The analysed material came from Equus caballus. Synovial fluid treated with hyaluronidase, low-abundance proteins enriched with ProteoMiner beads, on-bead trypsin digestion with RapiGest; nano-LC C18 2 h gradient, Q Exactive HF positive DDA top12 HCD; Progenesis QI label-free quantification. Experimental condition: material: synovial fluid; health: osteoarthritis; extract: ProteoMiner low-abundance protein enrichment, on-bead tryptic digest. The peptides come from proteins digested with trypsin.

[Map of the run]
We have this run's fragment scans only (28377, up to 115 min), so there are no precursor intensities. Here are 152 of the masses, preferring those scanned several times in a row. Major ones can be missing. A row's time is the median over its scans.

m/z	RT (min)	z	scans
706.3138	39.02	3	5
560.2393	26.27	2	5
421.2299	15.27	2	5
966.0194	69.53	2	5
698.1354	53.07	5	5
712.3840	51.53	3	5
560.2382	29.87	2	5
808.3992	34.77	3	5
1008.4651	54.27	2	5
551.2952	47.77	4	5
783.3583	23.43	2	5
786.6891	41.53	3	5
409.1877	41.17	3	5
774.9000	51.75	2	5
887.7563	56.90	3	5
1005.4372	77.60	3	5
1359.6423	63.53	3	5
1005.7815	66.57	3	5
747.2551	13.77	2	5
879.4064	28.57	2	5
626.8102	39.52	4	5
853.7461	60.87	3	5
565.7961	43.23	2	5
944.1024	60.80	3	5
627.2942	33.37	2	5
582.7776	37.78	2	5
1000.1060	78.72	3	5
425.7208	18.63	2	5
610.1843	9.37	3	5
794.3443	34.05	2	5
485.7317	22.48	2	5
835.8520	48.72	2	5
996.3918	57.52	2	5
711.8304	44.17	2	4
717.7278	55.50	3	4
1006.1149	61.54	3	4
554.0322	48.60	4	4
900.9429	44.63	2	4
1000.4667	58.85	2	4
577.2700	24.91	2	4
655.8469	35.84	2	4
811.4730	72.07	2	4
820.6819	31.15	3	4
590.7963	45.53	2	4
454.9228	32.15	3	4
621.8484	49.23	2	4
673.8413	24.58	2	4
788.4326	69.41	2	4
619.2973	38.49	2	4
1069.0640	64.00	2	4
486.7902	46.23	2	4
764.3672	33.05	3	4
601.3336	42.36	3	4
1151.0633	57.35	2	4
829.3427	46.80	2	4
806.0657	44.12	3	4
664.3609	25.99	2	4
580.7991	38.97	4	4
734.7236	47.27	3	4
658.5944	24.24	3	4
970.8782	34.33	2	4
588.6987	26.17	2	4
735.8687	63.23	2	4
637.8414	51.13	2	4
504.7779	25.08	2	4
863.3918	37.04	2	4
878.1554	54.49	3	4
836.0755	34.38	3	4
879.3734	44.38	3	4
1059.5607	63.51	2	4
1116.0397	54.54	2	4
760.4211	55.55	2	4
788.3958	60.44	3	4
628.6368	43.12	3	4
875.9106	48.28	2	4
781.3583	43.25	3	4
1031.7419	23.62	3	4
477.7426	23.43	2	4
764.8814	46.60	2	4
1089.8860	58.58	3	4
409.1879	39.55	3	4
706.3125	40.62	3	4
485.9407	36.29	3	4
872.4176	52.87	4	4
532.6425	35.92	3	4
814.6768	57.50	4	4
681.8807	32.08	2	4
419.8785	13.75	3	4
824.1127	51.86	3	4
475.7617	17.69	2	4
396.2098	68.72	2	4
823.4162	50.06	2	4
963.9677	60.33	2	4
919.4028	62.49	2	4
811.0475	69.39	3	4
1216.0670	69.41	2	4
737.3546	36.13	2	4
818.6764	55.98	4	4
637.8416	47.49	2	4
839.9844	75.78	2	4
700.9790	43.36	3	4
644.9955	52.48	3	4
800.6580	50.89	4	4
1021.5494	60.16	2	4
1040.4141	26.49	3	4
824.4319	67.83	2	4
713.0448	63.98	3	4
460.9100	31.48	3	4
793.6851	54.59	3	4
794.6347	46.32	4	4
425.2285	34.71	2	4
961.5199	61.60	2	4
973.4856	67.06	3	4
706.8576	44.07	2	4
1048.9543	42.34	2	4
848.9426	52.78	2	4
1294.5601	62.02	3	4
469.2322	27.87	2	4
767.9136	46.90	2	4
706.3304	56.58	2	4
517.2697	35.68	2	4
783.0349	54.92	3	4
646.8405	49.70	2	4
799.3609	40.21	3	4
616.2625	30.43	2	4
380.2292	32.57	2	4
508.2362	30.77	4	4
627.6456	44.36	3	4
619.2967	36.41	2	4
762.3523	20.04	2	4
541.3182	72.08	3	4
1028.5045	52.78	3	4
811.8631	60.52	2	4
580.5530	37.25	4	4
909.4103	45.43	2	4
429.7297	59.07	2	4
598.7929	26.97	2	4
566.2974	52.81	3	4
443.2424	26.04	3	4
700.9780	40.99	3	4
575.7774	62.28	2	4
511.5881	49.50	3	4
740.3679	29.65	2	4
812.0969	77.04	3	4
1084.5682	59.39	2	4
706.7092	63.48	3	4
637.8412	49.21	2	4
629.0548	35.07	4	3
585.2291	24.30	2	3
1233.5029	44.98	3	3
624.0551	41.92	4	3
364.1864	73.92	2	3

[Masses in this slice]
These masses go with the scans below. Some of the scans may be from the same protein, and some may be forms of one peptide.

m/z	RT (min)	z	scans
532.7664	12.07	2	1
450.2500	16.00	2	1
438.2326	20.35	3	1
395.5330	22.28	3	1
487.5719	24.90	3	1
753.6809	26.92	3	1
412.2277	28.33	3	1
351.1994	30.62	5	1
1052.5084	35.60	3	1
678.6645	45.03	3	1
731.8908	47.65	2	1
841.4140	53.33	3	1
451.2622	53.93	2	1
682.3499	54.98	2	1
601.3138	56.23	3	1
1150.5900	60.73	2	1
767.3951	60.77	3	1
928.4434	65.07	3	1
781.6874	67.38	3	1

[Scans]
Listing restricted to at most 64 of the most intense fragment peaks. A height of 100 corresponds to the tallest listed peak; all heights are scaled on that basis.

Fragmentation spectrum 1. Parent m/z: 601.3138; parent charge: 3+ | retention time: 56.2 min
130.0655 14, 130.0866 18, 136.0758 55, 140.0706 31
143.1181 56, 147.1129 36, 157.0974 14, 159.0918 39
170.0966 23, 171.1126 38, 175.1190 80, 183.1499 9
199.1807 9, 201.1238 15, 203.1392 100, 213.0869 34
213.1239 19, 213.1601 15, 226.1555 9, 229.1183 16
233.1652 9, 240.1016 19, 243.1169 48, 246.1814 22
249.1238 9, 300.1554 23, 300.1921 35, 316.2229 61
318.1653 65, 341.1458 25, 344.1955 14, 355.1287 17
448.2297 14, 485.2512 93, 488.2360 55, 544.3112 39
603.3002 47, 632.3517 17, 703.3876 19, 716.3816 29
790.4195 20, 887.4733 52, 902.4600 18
Assigned peaks: 175.12 y1 +R, 448.23 y3 +SW, 632.35 y5 +AI, 703.39 y6 +A, 790.42 y7 +S, 887.47 y8 +P, 171.11 b2 +GL, 143.12 a2, 341.15 int(PDQ), 159.09 W immonium
First choice: GLFTGVPDQPSAAISWR (confidence 90%)

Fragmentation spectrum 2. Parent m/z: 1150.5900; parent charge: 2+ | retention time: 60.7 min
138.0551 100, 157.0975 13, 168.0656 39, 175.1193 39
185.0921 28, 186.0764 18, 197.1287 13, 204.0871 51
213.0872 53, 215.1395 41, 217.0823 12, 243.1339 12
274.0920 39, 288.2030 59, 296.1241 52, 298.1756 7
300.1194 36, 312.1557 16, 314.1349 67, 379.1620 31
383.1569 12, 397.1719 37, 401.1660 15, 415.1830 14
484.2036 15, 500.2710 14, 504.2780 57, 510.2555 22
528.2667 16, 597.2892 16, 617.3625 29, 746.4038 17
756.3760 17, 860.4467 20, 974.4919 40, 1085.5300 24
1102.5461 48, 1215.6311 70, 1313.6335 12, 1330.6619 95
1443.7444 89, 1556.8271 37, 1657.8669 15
Assigned peaks: 175.12 y1 +R, 288.20 y2 +L, 504.28 y4 +SE, 617.36 y5 +I, 746.40 y6 +E, 860.45 y7 +N, 974.49 y8 +N, 1102.55 y9 +Q, 1215.63 y10 +L, 1330.66 y11 +D, 1443.74 y12 +L, 1556.83 y13 +L, 1657.87 y14 +T, 243.13 b2 +EI, 1085.53 b10, 1313.63 y11-NH3, 312.16 b3-H2O, 215.14 a2, 157.10 int(SP-CO), 185.09 int(SP), 213.09 int(PD), 217.08 int(DT), 296.12 int(PDT-H2O), 298.18 int(ISP), 300.12 int(SPD), 314.13 int(PDT), 401.17 int(SPDT), 415.18 int(PDTT), 528.27 int(PDTTL)
First choice: EISPDTTLLDLQNNEISELR (confidence 99%)

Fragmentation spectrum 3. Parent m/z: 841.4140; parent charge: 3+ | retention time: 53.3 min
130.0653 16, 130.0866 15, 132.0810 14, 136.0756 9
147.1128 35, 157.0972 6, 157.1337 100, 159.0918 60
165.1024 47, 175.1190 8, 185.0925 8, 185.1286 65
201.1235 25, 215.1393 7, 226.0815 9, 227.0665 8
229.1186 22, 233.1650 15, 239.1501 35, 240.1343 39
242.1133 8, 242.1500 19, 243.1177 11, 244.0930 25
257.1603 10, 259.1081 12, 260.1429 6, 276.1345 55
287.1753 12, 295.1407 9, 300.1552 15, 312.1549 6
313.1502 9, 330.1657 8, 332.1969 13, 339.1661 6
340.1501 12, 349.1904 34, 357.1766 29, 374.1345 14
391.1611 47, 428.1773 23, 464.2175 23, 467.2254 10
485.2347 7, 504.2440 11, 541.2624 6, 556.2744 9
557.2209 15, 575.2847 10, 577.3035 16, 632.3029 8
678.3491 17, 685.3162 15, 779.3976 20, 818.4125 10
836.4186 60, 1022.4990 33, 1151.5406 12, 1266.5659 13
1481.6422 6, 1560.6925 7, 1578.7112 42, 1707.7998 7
Assigned peaks: 147.11 y1 +K, 349.19 y3 +AM, 464.22 y4 +D, 577.30 y5 +L, 678.35 y6 +T, 779.40 y7 +T, 836.42 y8 +G, 1022.50 y9 +W, 1151.54 y10 +E, 1266.57 y11 +D, 1578.71 y14 +PSQ, 185.13 b2 +AL, 332.20 b3 +F, 575.28 b5 +QD, 130.09 y1-NH3, 260.14 y2-H2O, 818.41 y8-H2O, 1560.69 y14-H2O, 157.13 a2, 157.10 int(PS-CO), 185.09 int(PS), 201.12 int(DL-CO), 215.14 int(TL), 229.12 int(DL), 242.15 int(LQ), 244.09 int(QD), 257.16 int(QK), 276.13 int(FQ), 295.14 int(PSQ-H2O), 300.16 int(LDA), 312.15 int(TLD-H2O), 313.15 int(PSQ), 330.17 int(TLD), 357.18 int(QDL), 391.16 int(FQD), 428.18 int(PSQD), 485.23 int(QDLQ), 504.24 int(LFQD), 557.22 int(PSQDE), 159.09 W immonium
First choice: ALFQDLQKPSQDEWGTTLDAMK (confidence 99%)

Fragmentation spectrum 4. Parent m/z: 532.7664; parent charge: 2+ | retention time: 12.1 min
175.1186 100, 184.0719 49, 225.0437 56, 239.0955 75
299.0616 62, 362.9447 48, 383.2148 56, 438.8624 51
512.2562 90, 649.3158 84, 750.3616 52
Assigned peaks: 175.12 y1 +R, 383.21 y3 +AH, 512.26 y4 +E, 649.32 y5 +H, 750.36 y6 +T, 184.07 b3-H2O
First choice: GSGLTHEAHR (confidence 98%)

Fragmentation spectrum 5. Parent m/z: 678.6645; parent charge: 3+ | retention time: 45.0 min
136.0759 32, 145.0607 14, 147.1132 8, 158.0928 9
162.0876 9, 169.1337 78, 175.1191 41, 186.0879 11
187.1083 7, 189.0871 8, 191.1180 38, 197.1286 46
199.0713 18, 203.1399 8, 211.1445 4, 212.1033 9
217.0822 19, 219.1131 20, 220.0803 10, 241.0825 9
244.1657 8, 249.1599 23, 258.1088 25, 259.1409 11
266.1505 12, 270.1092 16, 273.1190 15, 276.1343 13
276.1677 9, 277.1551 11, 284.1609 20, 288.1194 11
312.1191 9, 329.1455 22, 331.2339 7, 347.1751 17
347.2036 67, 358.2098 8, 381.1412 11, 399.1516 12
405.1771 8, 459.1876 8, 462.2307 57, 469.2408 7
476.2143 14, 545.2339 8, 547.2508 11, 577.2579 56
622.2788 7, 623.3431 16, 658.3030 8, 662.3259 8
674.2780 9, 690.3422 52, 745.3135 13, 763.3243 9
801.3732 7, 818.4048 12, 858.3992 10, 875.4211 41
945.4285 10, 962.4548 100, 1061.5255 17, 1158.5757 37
Assigned peaks: 175.12 y1 +R, 276.17 y2 +T, 347.20 y3 +A, 462.23 y4 +D, 577.26 y5 +D, 690.34 y6 +L, 818.40 y7 +Q, 875.42 y8 +G, 962.45 y9 +S, 1061.53 y10 +V, 1158.58 y11 +P, 219.11 b2 +AF, 347.18 b3 +Q, 476.21 b4 +E, 547.25 b5 +A, 763.32 b7 +SE, 158.09 y1-NH3, 259.14 y2-NH3, 801.37 y7-NH3, 945.43 y9-NH3, 459.19 b4-NH3, 745.31 b7-H2O, 858.40 b8-H2O, 191.12 a2, 145.06 int(SG), 169.13 int(PV-CO), 186.09 int(GQ), 187.11 int(VS), 189.09 int(SE-CO), 197.13 int(PV), 199.07 int(SE-H2O), 211.14 int(LP), 217.08 int(SE), 258.11 int(QE), 266.15 int(PVS-H2O), 270.11 int(EAS-H2O), 273.12 int(SGQ), 276.13 int(FQ), 284.16 int(PVS), 288.12 int(EAS), 329.15 int(QEA), 405.18 int(FQE), 469.24 int(PVSGQ)
First choice: AFQEASELPVSGQLDDATR (confidence 99%)

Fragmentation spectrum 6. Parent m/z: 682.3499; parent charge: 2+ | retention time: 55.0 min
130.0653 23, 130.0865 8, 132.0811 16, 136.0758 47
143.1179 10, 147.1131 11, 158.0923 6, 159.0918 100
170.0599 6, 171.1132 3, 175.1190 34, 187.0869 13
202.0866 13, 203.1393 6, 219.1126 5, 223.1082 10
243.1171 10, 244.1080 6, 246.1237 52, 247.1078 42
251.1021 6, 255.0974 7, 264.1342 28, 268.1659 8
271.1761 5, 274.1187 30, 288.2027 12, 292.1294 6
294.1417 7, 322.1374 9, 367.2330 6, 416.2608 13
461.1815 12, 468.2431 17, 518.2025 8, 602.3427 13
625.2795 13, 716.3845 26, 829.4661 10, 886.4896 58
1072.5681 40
Assigned peaks: 175.12 y1 +R, 288.20 y2 +L, 416.26 y3 +Q, 602.34 y4 +W, 716.38 y5 +N, 829.47 y6 +L, 886.49 y7 +G, 1072.57 y8 +W, 292.13 b2 +QY, 158.09 y1-NH3, 271.18 y2-NH3, 274.12 b2-H2O, 461.18 b3-NH3, 518.20 b4-NH3, 264.13 a2, 143.12 int(GL-CO), 171.11 int(GL), 244.11 int(WG), 136.08 Y immonium, 159.09 W immonium
First choice: QYWGLNWQLR (confidence 99%)

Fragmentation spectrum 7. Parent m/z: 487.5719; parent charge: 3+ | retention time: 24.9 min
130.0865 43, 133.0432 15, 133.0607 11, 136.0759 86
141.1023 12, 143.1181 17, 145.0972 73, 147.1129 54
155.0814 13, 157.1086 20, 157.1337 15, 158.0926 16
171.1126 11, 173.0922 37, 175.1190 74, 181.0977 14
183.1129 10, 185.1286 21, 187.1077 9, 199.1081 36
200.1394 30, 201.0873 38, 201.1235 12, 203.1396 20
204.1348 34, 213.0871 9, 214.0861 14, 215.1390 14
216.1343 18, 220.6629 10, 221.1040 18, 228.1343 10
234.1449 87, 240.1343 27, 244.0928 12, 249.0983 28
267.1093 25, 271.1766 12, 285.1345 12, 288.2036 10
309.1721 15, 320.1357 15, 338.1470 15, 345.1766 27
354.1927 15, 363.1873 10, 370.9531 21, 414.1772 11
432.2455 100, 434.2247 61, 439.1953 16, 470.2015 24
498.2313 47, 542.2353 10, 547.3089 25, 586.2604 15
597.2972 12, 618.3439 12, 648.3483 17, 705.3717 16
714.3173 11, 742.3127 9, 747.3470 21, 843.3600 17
Assigned peaks: 147.11 y1 +K, 234.14 y2 +S, 363.19 y3 +E, 434.22 y4 +A, 547.31 y5 +I, 618.34 y6 +A, 173.09 b2 +TA, 439.20 b4 +EH, 586.26 b5 +F, 714.32 b6 +Q, 843.36 b7 +E, 130.09 y1-NH3, 216.13 y2-H2O, 345.18 y3-H2O, 155.08 b2-H2O, 145.10 a2, 320.14 int(AEH-H2O), 338.15 int(AEH), 414.18 int(EHF), 542.24 int(EHFQ)
First choice: TAEHFQEAIAESK (confidence 99%)

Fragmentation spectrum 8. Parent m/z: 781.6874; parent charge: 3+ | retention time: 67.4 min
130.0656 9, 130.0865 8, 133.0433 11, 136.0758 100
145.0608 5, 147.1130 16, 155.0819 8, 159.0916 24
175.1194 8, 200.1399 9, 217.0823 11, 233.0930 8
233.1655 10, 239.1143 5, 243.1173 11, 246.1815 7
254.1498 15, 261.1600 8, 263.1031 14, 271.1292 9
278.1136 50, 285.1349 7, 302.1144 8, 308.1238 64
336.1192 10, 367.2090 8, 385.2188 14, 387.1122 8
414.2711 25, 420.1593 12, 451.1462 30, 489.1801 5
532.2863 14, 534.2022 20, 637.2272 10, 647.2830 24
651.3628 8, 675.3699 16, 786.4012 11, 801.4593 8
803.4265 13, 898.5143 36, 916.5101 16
Assigned peaks: 147.11 y1 +K, 385.22 y3 +HT, 532.29 y4 +F, 801.46 y7 +GVI, 898.51 y8 +P, 336.12 b2 +[Carbamidomethyl]-DY, 451.15 b3 +D, 637.23 b4 +W, 130.09 y1-NH3, 367.21 y3-H2O, 145.06 a1, 308.12 a2, 155.08 int(PG), 217.08 int(SE), 233.17 int(IF-CO), 239.11 int(HT), 254.15 int(PGV), 261.16 int(IF), 285.13 int(FH), 302.11 int(DW), 651.36 int(PGVIFH), 133.04 C(cam) immonium, 136.08 Y immonium, 159.09 W immonium
First choice: [Carbamidomethyl]-DYDWTSELC[Carbamidomethyl]SMPGVIFHTK (confidence 35%)

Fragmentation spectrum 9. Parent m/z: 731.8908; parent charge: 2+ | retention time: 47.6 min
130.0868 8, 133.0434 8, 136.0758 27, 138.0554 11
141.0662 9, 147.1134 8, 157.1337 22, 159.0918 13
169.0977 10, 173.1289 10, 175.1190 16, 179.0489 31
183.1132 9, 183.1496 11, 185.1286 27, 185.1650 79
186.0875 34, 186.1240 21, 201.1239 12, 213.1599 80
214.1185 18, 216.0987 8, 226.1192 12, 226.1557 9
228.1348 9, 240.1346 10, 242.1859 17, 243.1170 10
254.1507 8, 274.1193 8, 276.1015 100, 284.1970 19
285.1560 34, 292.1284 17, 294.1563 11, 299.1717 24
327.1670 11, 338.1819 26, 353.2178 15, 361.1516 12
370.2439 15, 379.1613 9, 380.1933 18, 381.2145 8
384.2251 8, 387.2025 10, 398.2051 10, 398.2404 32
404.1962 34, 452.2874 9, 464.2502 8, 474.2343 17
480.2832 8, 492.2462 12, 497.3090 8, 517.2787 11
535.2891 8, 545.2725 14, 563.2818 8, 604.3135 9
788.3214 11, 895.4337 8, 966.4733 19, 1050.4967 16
Assigned peaks: 179.05 y1 +C[Carbamidomethyl], 276.10 y2 +P, 404.20 y3 +K, 517.28 y4 +L, 604.31 y5 +S, 895.43 y8 +SGF, 966.47 y9 +A, 213.16 b2 +VL, 284.20 b3 +A, 398.24 b4 +N, 497.31 b5 +V, 381.21 b4-NH3, 480.28 b5-NH3, 185.17 a2, 370.24 a4, 216.10 int(ASG), 274.12 int(SGF-H2O), 285.16 int(ANV), 292.13 int(SGF), 299.17 int(LAN), 379.16 int(SGFS), 133.04 C(cam) immonium
First choice: VLANVASGFSLKPC[Carbamidomethyl] (confidence 99%)

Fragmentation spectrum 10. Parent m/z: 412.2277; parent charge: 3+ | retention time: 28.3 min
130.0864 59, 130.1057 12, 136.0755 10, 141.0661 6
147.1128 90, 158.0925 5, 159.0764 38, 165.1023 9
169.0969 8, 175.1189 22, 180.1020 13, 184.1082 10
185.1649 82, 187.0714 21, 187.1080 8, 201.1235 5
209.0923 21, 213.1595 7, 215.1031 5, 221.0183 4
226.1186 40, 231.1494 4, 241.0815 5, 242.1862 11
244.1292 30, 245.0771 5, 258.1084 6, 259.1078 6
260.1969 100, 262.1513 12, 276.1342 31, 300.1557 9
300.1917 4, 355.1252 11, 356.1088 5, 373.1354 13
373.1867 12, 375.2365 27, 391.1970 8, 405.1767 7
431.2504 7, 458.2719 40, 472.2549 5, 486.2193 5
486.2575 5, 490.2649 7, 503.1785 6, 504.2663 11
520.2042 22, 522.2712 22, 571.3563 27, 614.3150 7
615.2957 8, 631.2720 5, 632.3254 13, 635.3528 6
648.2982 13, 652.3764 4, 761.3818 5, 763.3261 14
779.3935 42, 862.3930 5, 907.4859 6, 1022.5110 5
Assigned peaks: 147.11 y1 +K, 260.20 y2 +I, 504.27 y4 +ED, 632.33 y5 +Q, 779.39 y6 +F, 907.49 y7 +K, 1022.51 y8 +D, 213.16 b2 +LV, 130.09 y1-NH3, 242.19 y2-H2O, 486.26 y4-H2O, 614.32 y5-H2O, 615.30 y5-NH3, 761.38 y6-H2O, 185.16 a2, 300.19 a3, 187.11 int(VD-CO), 215.10 int(VD), 244.13 int(DK), 245.08 int(ED), 258.11 int(QE), 276.13 int(FQ), 355.13 int(QED-H2O), 373.14 int(QED), 391.20 int(DKF), 405.18 int(FQE), 486.22 int(QEDI), 490.26 int(VDKF), 520.20 int(FQED)
First choice: LVDKFQEDIK (confidence 99%)

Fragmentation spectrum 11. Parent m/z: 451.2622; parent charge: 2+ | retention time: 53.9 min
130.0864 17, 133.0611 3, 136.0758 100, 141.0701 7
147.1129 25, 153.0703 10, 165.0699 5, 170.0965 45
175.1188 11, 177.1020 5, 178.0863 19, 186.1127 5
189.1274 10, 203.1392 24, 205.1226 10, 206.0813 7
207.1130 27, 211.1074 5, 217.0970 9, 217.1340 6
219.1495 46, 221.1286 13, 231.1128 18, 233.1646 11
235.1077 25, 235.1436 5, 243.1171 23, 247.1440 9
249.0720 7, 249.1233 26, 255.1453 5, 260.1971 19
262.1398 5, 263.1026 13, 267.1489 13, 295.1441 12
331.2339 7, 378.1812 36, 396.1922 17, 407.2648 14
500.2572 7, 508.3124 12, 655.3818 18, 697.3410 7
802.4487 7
Assigned peaks: 147.11 y1 +K, 260.20 y2 +L, 407.26 y3 +F, 508.31 y4 +T, 655.38 y5 +F, 802.45 y6 +F, 247.14 b2 +VF, 130.09 y1-NH3, 219.15 a2, 378.18 int(FFT-H2O), 396.19 int(FFT)
First choice: VFFTFLK (confidence 99%)

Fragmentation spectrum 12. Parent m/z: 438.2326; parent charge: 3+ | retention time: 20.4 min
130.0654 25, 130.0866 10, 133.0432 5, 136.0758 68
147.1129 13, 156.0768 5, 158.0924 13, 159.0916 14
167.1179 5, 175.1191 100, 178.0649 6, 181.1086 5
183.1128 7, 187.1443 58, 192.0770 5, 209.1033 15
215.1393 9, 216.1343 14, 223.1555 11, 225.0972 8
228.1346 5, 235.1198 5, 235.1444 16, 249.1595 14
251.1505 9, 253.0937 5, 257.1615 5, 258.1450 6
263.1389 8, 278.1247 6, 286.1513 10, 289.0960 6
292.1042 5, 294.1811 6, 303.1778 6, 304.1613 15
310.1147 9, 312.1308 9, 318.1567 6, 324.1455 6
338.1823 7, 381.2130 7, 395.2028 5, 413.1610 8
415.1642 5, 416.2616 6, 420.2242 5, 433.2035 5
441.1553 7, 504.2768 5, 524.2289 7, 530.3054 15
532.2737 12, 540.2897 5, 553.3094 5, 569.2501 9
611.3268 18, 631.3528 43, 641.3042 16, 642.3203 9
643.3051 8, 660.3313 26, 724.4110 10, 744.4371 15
Assigned peaks: 175.12 y1 +R, 303.18 y2 +Q, 416.26 y3 +I, 530.31 y4 +N, 631.35 y5 +T, 744.44 y6 +L, 569.25 b5, 158.09 y1-NH3, 286.15 y2-NH3, 415.16 b4-NH3, 310.11 int(GDH), 441.16 int(MGDH)
First choice: KMGDHLTNIQR (confidence 99%)

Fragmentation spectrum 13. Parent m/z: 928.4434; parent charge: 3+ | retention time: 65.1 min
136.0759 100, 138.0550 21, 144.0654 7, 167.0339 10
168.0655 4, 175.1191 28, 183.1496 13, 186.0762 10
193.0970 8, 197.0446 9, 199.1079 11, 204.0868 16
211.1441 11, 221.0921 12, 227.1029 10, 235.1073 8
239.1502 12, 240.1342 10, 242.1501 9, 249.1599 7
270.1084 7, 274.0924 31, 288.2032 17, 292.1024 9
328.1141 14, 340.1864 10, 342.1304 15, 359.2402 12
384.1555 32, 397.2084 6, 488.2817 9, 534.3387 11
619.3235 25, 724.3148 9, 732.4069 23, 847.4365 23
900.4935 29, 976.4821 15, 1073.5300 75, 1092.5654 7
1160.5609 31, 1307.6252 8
Assigned peaks: 175.12 y1 +R, 288.20 y2 +L, 359.24 y3 +A, 488.28 y4 +E, 619.32 y5 +M, 732.41 y6 +I, 847.44 y7 +D, 976.48 y8 +E, 1073.53 y9 +P, 1160.56 y10 +S, 1307.63 y11 +F, 221.09 b2 +YG, 384.16 b3 +Y, 1092.57 b9, 193.10 a2, 183.15 int(PL-CO), 199.11 int(PE-CO), 211.14 int(PL), 227.10 int(PE), 235.11 int(FS), 242.15 int(LQ), 270.11 int(GPD), 328.11 int(PDD), 340.19 int(PLE), 342.13 int(PED), 397.21 int(PLEG), 136.08 Y immonium
First choice: YGYLQKPLEGPDDFSPEDIMEALR (confidence 99%)

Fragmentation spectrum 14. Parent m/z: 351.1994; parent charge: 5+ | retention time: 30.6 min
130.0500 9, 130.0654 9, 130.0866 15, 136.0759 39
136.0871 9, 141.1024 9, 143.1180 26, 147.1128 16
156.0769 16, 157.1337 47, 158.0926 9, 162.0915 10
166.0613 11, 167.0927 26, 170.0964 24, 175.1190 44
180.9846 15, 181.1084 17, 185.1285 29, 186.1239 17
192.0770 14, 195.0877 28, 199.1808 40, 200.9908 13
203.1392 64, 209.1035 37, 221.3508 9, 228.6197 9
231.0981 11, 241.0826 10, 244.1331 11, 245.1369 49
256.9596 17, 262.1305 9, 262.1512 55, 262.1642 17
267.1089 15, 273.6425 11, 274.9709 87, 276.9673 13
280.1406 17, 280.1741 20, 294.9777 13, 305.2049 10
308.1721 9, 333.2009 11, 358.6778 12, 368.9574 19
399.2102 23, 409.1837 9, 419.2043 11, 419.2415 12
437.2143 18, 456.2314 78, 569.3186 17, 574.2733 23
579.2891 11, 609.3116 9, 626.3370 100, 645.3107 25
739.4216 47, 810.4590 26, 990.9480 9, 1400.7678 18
Assigned peaks: 175.12 y1 +R, 262.15 y2 +S, 399.21 y3 +H, 456.23 y4 +G, 228.62 y4++, 569.32 y5 +L, 626.34 y6 +G, 739.42 y7 +L, 810.46 y8 +A, 158.09 y1-NH3, 609.31 y6-NH3, 199.18 a2, 280.14 int(AAH), 308.17 int(LGH), 409.18 int(AAHE), 437.21 int(HELG)
First choice: IIAAHELGHALGLGHSR (confidence 99%)

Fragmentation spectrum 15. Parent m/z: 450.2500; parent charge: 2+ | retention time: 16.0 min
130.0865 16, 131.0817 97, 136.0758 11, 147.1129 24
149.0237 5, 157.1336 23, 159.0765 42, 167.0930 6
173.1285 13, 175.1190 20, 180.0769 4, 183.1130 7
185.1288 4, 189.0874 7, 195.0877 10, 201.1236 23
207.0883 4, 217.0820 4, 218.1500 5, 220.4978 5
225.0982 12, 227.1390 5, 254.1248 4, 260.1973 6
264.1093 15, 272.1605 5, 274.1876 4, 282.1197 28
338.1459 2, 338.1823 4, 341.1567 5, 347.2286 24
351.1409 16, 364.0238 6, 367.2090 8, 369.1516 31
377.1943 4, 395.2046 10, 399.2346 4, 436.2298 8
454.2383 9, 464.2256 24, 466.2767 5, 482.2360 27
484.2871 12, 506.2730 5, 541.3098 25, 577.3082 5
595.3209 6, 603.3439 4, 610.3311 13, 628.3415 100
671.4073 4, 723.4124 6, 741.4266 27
Assigned peaks: 147.11 y1 +K, 260.20 y2 +L, 347.23 y3 +S, 484.29 y4 +H, 541.31 y5 +G, 628.34 y6 +S, 741.43 y7 +I, 159.08 b2 +SA, 272.16 b3 +I, 377.19 b8++, 130.09 y1-NH3, 466.28 y4-H2O, 610.33 y6-H2O, 723.41 y7-H2O, 131.08 a2, 157.13 int(AI-CO), 167.09 int(GH-CO), 173.13 int(IS-CO), 183.11 int(IS-H2O), 185.13 int(AI), 195.09 int(GH), 201.12 int(IS), 207.09 int(HS-H2O), 225.10 int(HS), 264.11 int(SGH-H2O), 282.12 int(SGH), 338.18 int(HSL), 369.15 int(SGHS), 395.20 int(ISGH)
First choice: SAISGHSLK (confidence 99%)

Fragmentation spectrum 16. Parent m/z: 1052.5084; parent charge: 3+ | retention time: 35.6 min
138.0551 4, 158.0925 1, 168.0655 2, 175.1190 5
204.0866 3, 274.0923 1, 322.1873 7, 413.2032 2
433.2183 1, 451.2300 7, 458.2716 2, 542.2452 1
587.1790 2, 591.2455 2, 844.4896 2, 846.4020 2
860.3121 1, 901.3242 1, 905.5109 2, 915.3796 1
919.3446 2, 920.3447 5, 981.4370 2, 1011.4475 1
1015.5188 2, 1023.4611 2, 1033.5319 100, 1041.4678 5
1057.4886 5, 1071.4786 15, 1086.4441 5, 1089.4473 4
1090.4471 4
Assigned peaks: 175.12 y1 +R, 413.20 b4, 542.25 b5 +E, 158.09 y1-NH3
First choice: EVPSEAPAPPADPARPHAC[Carbamidomethyl]PDC[Carbamidomethyl]GRAFARR (confidence 30%); alternatively DGFGLSPGAERTEPFYRPSGGLELYGEPR as its M+1 isotope (confidence 10%)
Different peptides fit this precursor.

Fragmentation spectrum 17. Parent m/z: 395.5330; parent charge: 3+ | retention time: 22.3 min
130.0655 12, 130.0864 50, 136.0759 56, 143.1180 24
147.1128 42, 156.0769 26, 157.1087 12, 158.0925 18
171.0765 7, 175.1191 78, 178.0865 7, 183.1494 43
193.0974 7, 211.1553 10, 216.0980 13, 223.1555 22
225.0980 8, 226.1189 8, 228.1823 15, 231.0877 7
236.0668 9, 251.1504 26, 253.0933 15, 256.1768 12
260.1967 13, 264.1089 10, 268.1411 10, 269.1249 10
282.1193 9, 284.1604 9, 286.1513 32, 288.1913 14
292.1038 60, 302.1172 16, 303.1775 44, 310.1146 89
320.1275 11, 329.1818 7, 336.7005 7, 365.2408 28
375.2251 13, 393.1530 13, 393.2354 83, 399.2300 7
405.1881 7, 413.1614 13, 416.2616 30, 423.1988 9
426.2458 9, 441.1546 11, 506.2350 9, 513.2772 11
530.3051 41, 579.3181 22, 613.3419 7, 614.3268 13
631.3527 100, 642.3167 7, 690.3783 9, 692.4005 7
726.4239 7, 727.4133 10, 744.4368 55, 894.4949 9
Against scan 12, this peptide measures about 128.10 Da lighter. Recurring here: that scan's y1, y2, y3, y4, y5 and y6. Moved by the same mass: scan 12's b5 to 441.15 (b4 here).
Assigned peaks: 175.12 y1 +R, 303.18 y2 +Q, 416.26 y3 +I, 530.31 y4 +N, 631.35 y5 +T, 744.44 y6 +L, 441.15 b4, 157.11 y1-H2O, 158.09 y1-NH3, 286.15 y2-NH3, 513.28 y4-NH3, 613.34 y5-H2O, 614.33 y5-NH3, 726.42 y6-H2O, 727.41 y6-NH3, 413.16 a4, 310.11 int(GDH), 329.18 int(LTN), 423.20 int(GDHL)
First choice: MGDHLTNIQR (confidence 99%)

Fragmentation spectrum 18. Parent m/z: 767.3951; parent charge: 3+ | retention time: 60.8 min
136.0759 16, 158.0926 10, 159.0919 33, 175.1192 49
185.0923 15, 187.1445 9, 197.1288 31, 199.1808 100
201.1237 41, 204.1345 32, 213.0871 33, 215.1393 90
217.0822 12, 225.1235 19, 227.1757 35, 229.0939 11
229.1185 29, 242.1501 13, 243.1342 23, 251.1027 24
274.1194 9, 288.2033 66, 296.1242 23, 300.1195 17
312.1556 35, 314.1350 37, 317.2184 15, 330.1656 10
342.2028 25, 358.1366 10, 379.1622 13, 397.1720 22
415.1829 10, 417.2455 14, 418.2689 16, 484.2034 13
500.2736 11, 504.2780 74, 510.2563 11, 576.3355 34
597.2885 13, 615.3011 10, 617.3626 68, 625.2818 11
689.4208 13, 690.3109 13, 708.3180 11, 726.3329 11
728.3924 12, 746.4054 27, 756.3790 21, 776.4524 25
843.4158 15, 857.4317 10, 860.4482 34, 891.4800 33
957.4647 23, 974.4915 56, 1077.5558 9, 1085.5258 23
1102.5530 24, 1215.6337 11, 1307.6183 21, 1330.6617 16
The same neutral mass as scan 2, at another charge and at about the same time. Shared peaks include that scan's y4, y5, y6, y7, y8, y9, y10 and y11.
Assigned peaks: 175.12 y1 +R, 288.20 y2 +L, 417.25 y3 +E, 504.28 y4 +S, 617.36 y5 +I, 746.41 y6 +E, 860.45 y7 +N, 974.49 y8 +N, 1102.55 y9 +Q, 1215.63 y10 +L, 1330.66 y11 +D, 243.13 b2 +EI, 330.17 b3 +S, 857.43 b8, 158.09 y1-NH3, 728.39 y6-H2O, 843.42 y7-NH3, 957.46 y8-NH3, 1077.56 y19-NH3++, 225.12 b2-H2O, 312.16 b3-H2O, 625.28 b6-H2O, 726.33 b7-H2O, 215.14 a2, 185.09 int(SP), 199.18 int(LL-CO), 201.12 int(IS), 213.09 int(PD), 217.08 int(DT), 227.18 int(LL), 229.09 int(NN), 229.12 int(LD), 242.15 int(LQ), 296.12 int(PDT-H2O), 300.12 int(SPD), 314.14 int(PDT), 342.20 int(LLD), 358.14 int(NNE), 415.18 int(PDTT)
First choice: EISPDTTLLDLQNNEISELR (confidence 99%)

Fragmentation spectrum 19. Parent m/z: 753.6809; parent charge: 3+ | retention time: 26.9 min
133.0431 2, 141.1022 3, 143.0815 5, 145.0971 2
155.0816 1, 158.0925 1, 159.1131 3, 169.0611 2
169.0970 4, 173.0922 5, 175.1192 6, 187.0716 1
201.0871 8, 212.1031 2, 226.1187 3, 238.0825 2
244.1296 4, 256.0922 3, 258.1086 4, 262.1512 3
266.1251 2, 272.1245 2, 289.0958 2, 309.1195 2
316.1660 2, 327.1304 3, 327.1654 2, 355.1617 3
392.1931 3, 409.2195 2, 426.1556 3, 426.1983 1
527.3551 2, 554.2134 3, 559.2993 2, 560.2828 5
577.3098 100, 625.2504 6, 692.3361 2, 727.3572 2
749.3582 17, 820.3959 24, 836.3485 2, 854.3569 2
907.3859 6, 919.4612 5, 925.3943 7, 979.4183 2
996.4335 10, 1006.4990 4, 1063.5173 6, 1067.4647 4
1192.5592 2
Assigned peaks: 175.12 y1 +R, 262.15 y2 +S, 409.22 y3 +F, 577.31 y5 +PA, 692.34 y6 +D, 749.36 y7 +G, 820.40 y8 +A, 919.46 y9 +V, 1006.50 y10 +S, 1063.52 y11 +G, 1192.56 y12 +E, 289.10 b2 +C[Carbamidomethyl]Q, 426.16 b3 +H, 554.21 b4 +Q, 625.25 b5 +A, 854.36 b7 +QT, 925.39 b8 +A, 996.43 b9 +A, 1067.46 b10 +A, 158.09 y1-NH3, 392.19 y3-NH3, 559.30 y5-H2O, 560.28 y5-NH3, 836.35 b7-H2O, 907.39 b8-H2O, 133.04 a1, 141.10 int(PA-CO), 143.08 int(AA), 145.10 int(TA-CO), 155.08 int(TA-H2O), 169.06 int(EG-H2O), 169.10 int(PA), 173.09 int(TA), 187.07 int(EG), 201.09 int(AE), 226.12 int(TAA-H2O), 244.13 int(TAA), 258.11 int(AEG), 266.13 int(QH), 272.12 int(AAE), 316.17 int(PAF)
First choice: C[Carbamidomethyl]QHQAQTAAAEGSVAGDPAFSR (confidence 99%)

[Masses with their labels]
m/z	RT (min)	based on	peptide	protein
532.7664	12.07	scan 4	GSGLTHEAHR	METRNL
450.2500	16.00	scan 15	SAISGHSLK	KLKB1
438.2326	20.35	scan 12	KMGDHLTNIQR	FTL
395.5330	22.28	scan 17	MGDHLTNIQR	FTL
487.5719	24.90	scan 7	TAEHFQEAIAESK	SDF4
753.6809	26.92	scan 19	C[Carbamidomethyl]QHQAQTAAAEGSVAGDPAFSR	FBLN7
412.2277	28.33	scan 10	LVDKFQEDIK	a variant or close relative of SERPINA1
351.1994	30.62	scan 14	IIAAHELGHALGLGHSR	MMP19
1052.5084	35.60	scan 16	EVPSEAPAPPADPARPHAC[Carbamidomethyl]PDC[Carbamidomethyl]GRAFARR (only a guess)	-
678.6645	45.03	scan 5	AFQEASELPVSGQLDDATR	MMP19
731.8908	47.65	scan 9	VLANVASGFSLKPC[Carbamidomethyl]	KLKB1
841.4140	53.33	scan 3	ALFQDLQKPSQDEWGTTLDAMK	FTL
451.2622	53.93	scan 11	VFFTFLK	IL1RAP
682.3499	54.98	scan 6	QYWGLNWQLR	MMP19
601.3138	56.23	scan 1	GLFTGVPDQPSAAISWR	MMP19
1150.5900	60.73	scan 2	EISPDTTLLDLQNNEISELR	BGN
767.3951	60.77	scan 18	EISPDTTLLDLQNNEISELR	BGN
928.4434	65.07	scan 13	YGYLQKPLEGPDDFSPEDIMEALR	MMP19
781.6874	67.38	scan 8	[Carbamidomethyl]-DYDWTSELC[Carbamidomethyl]SMPGVIFHTK (only a guess)	C-C motif chemokine (F6RLX6), if the peptide is right

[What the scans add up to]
- Scans 1, 5, 6, 13 and 14: 5 peptides of Matrix metalloproteinase-19 (MMP19, A0A9L0TG68). These scans cover residues 100-142, 273-289, 484-500 and 511-520 of its 559 residues.
- Scans 3, 12 and 17: 3 peptides of Ferritin light chain (FTL, P02791). These scans cover residues 77-98 and 144-154 of its 175 residues.
- Scans 9 and 15: 2 peptides of Kallikrein B1 (KLKB1, A0A9L0S4R5). These scans cover residues 94-102 and 181-194 of its 637 residues.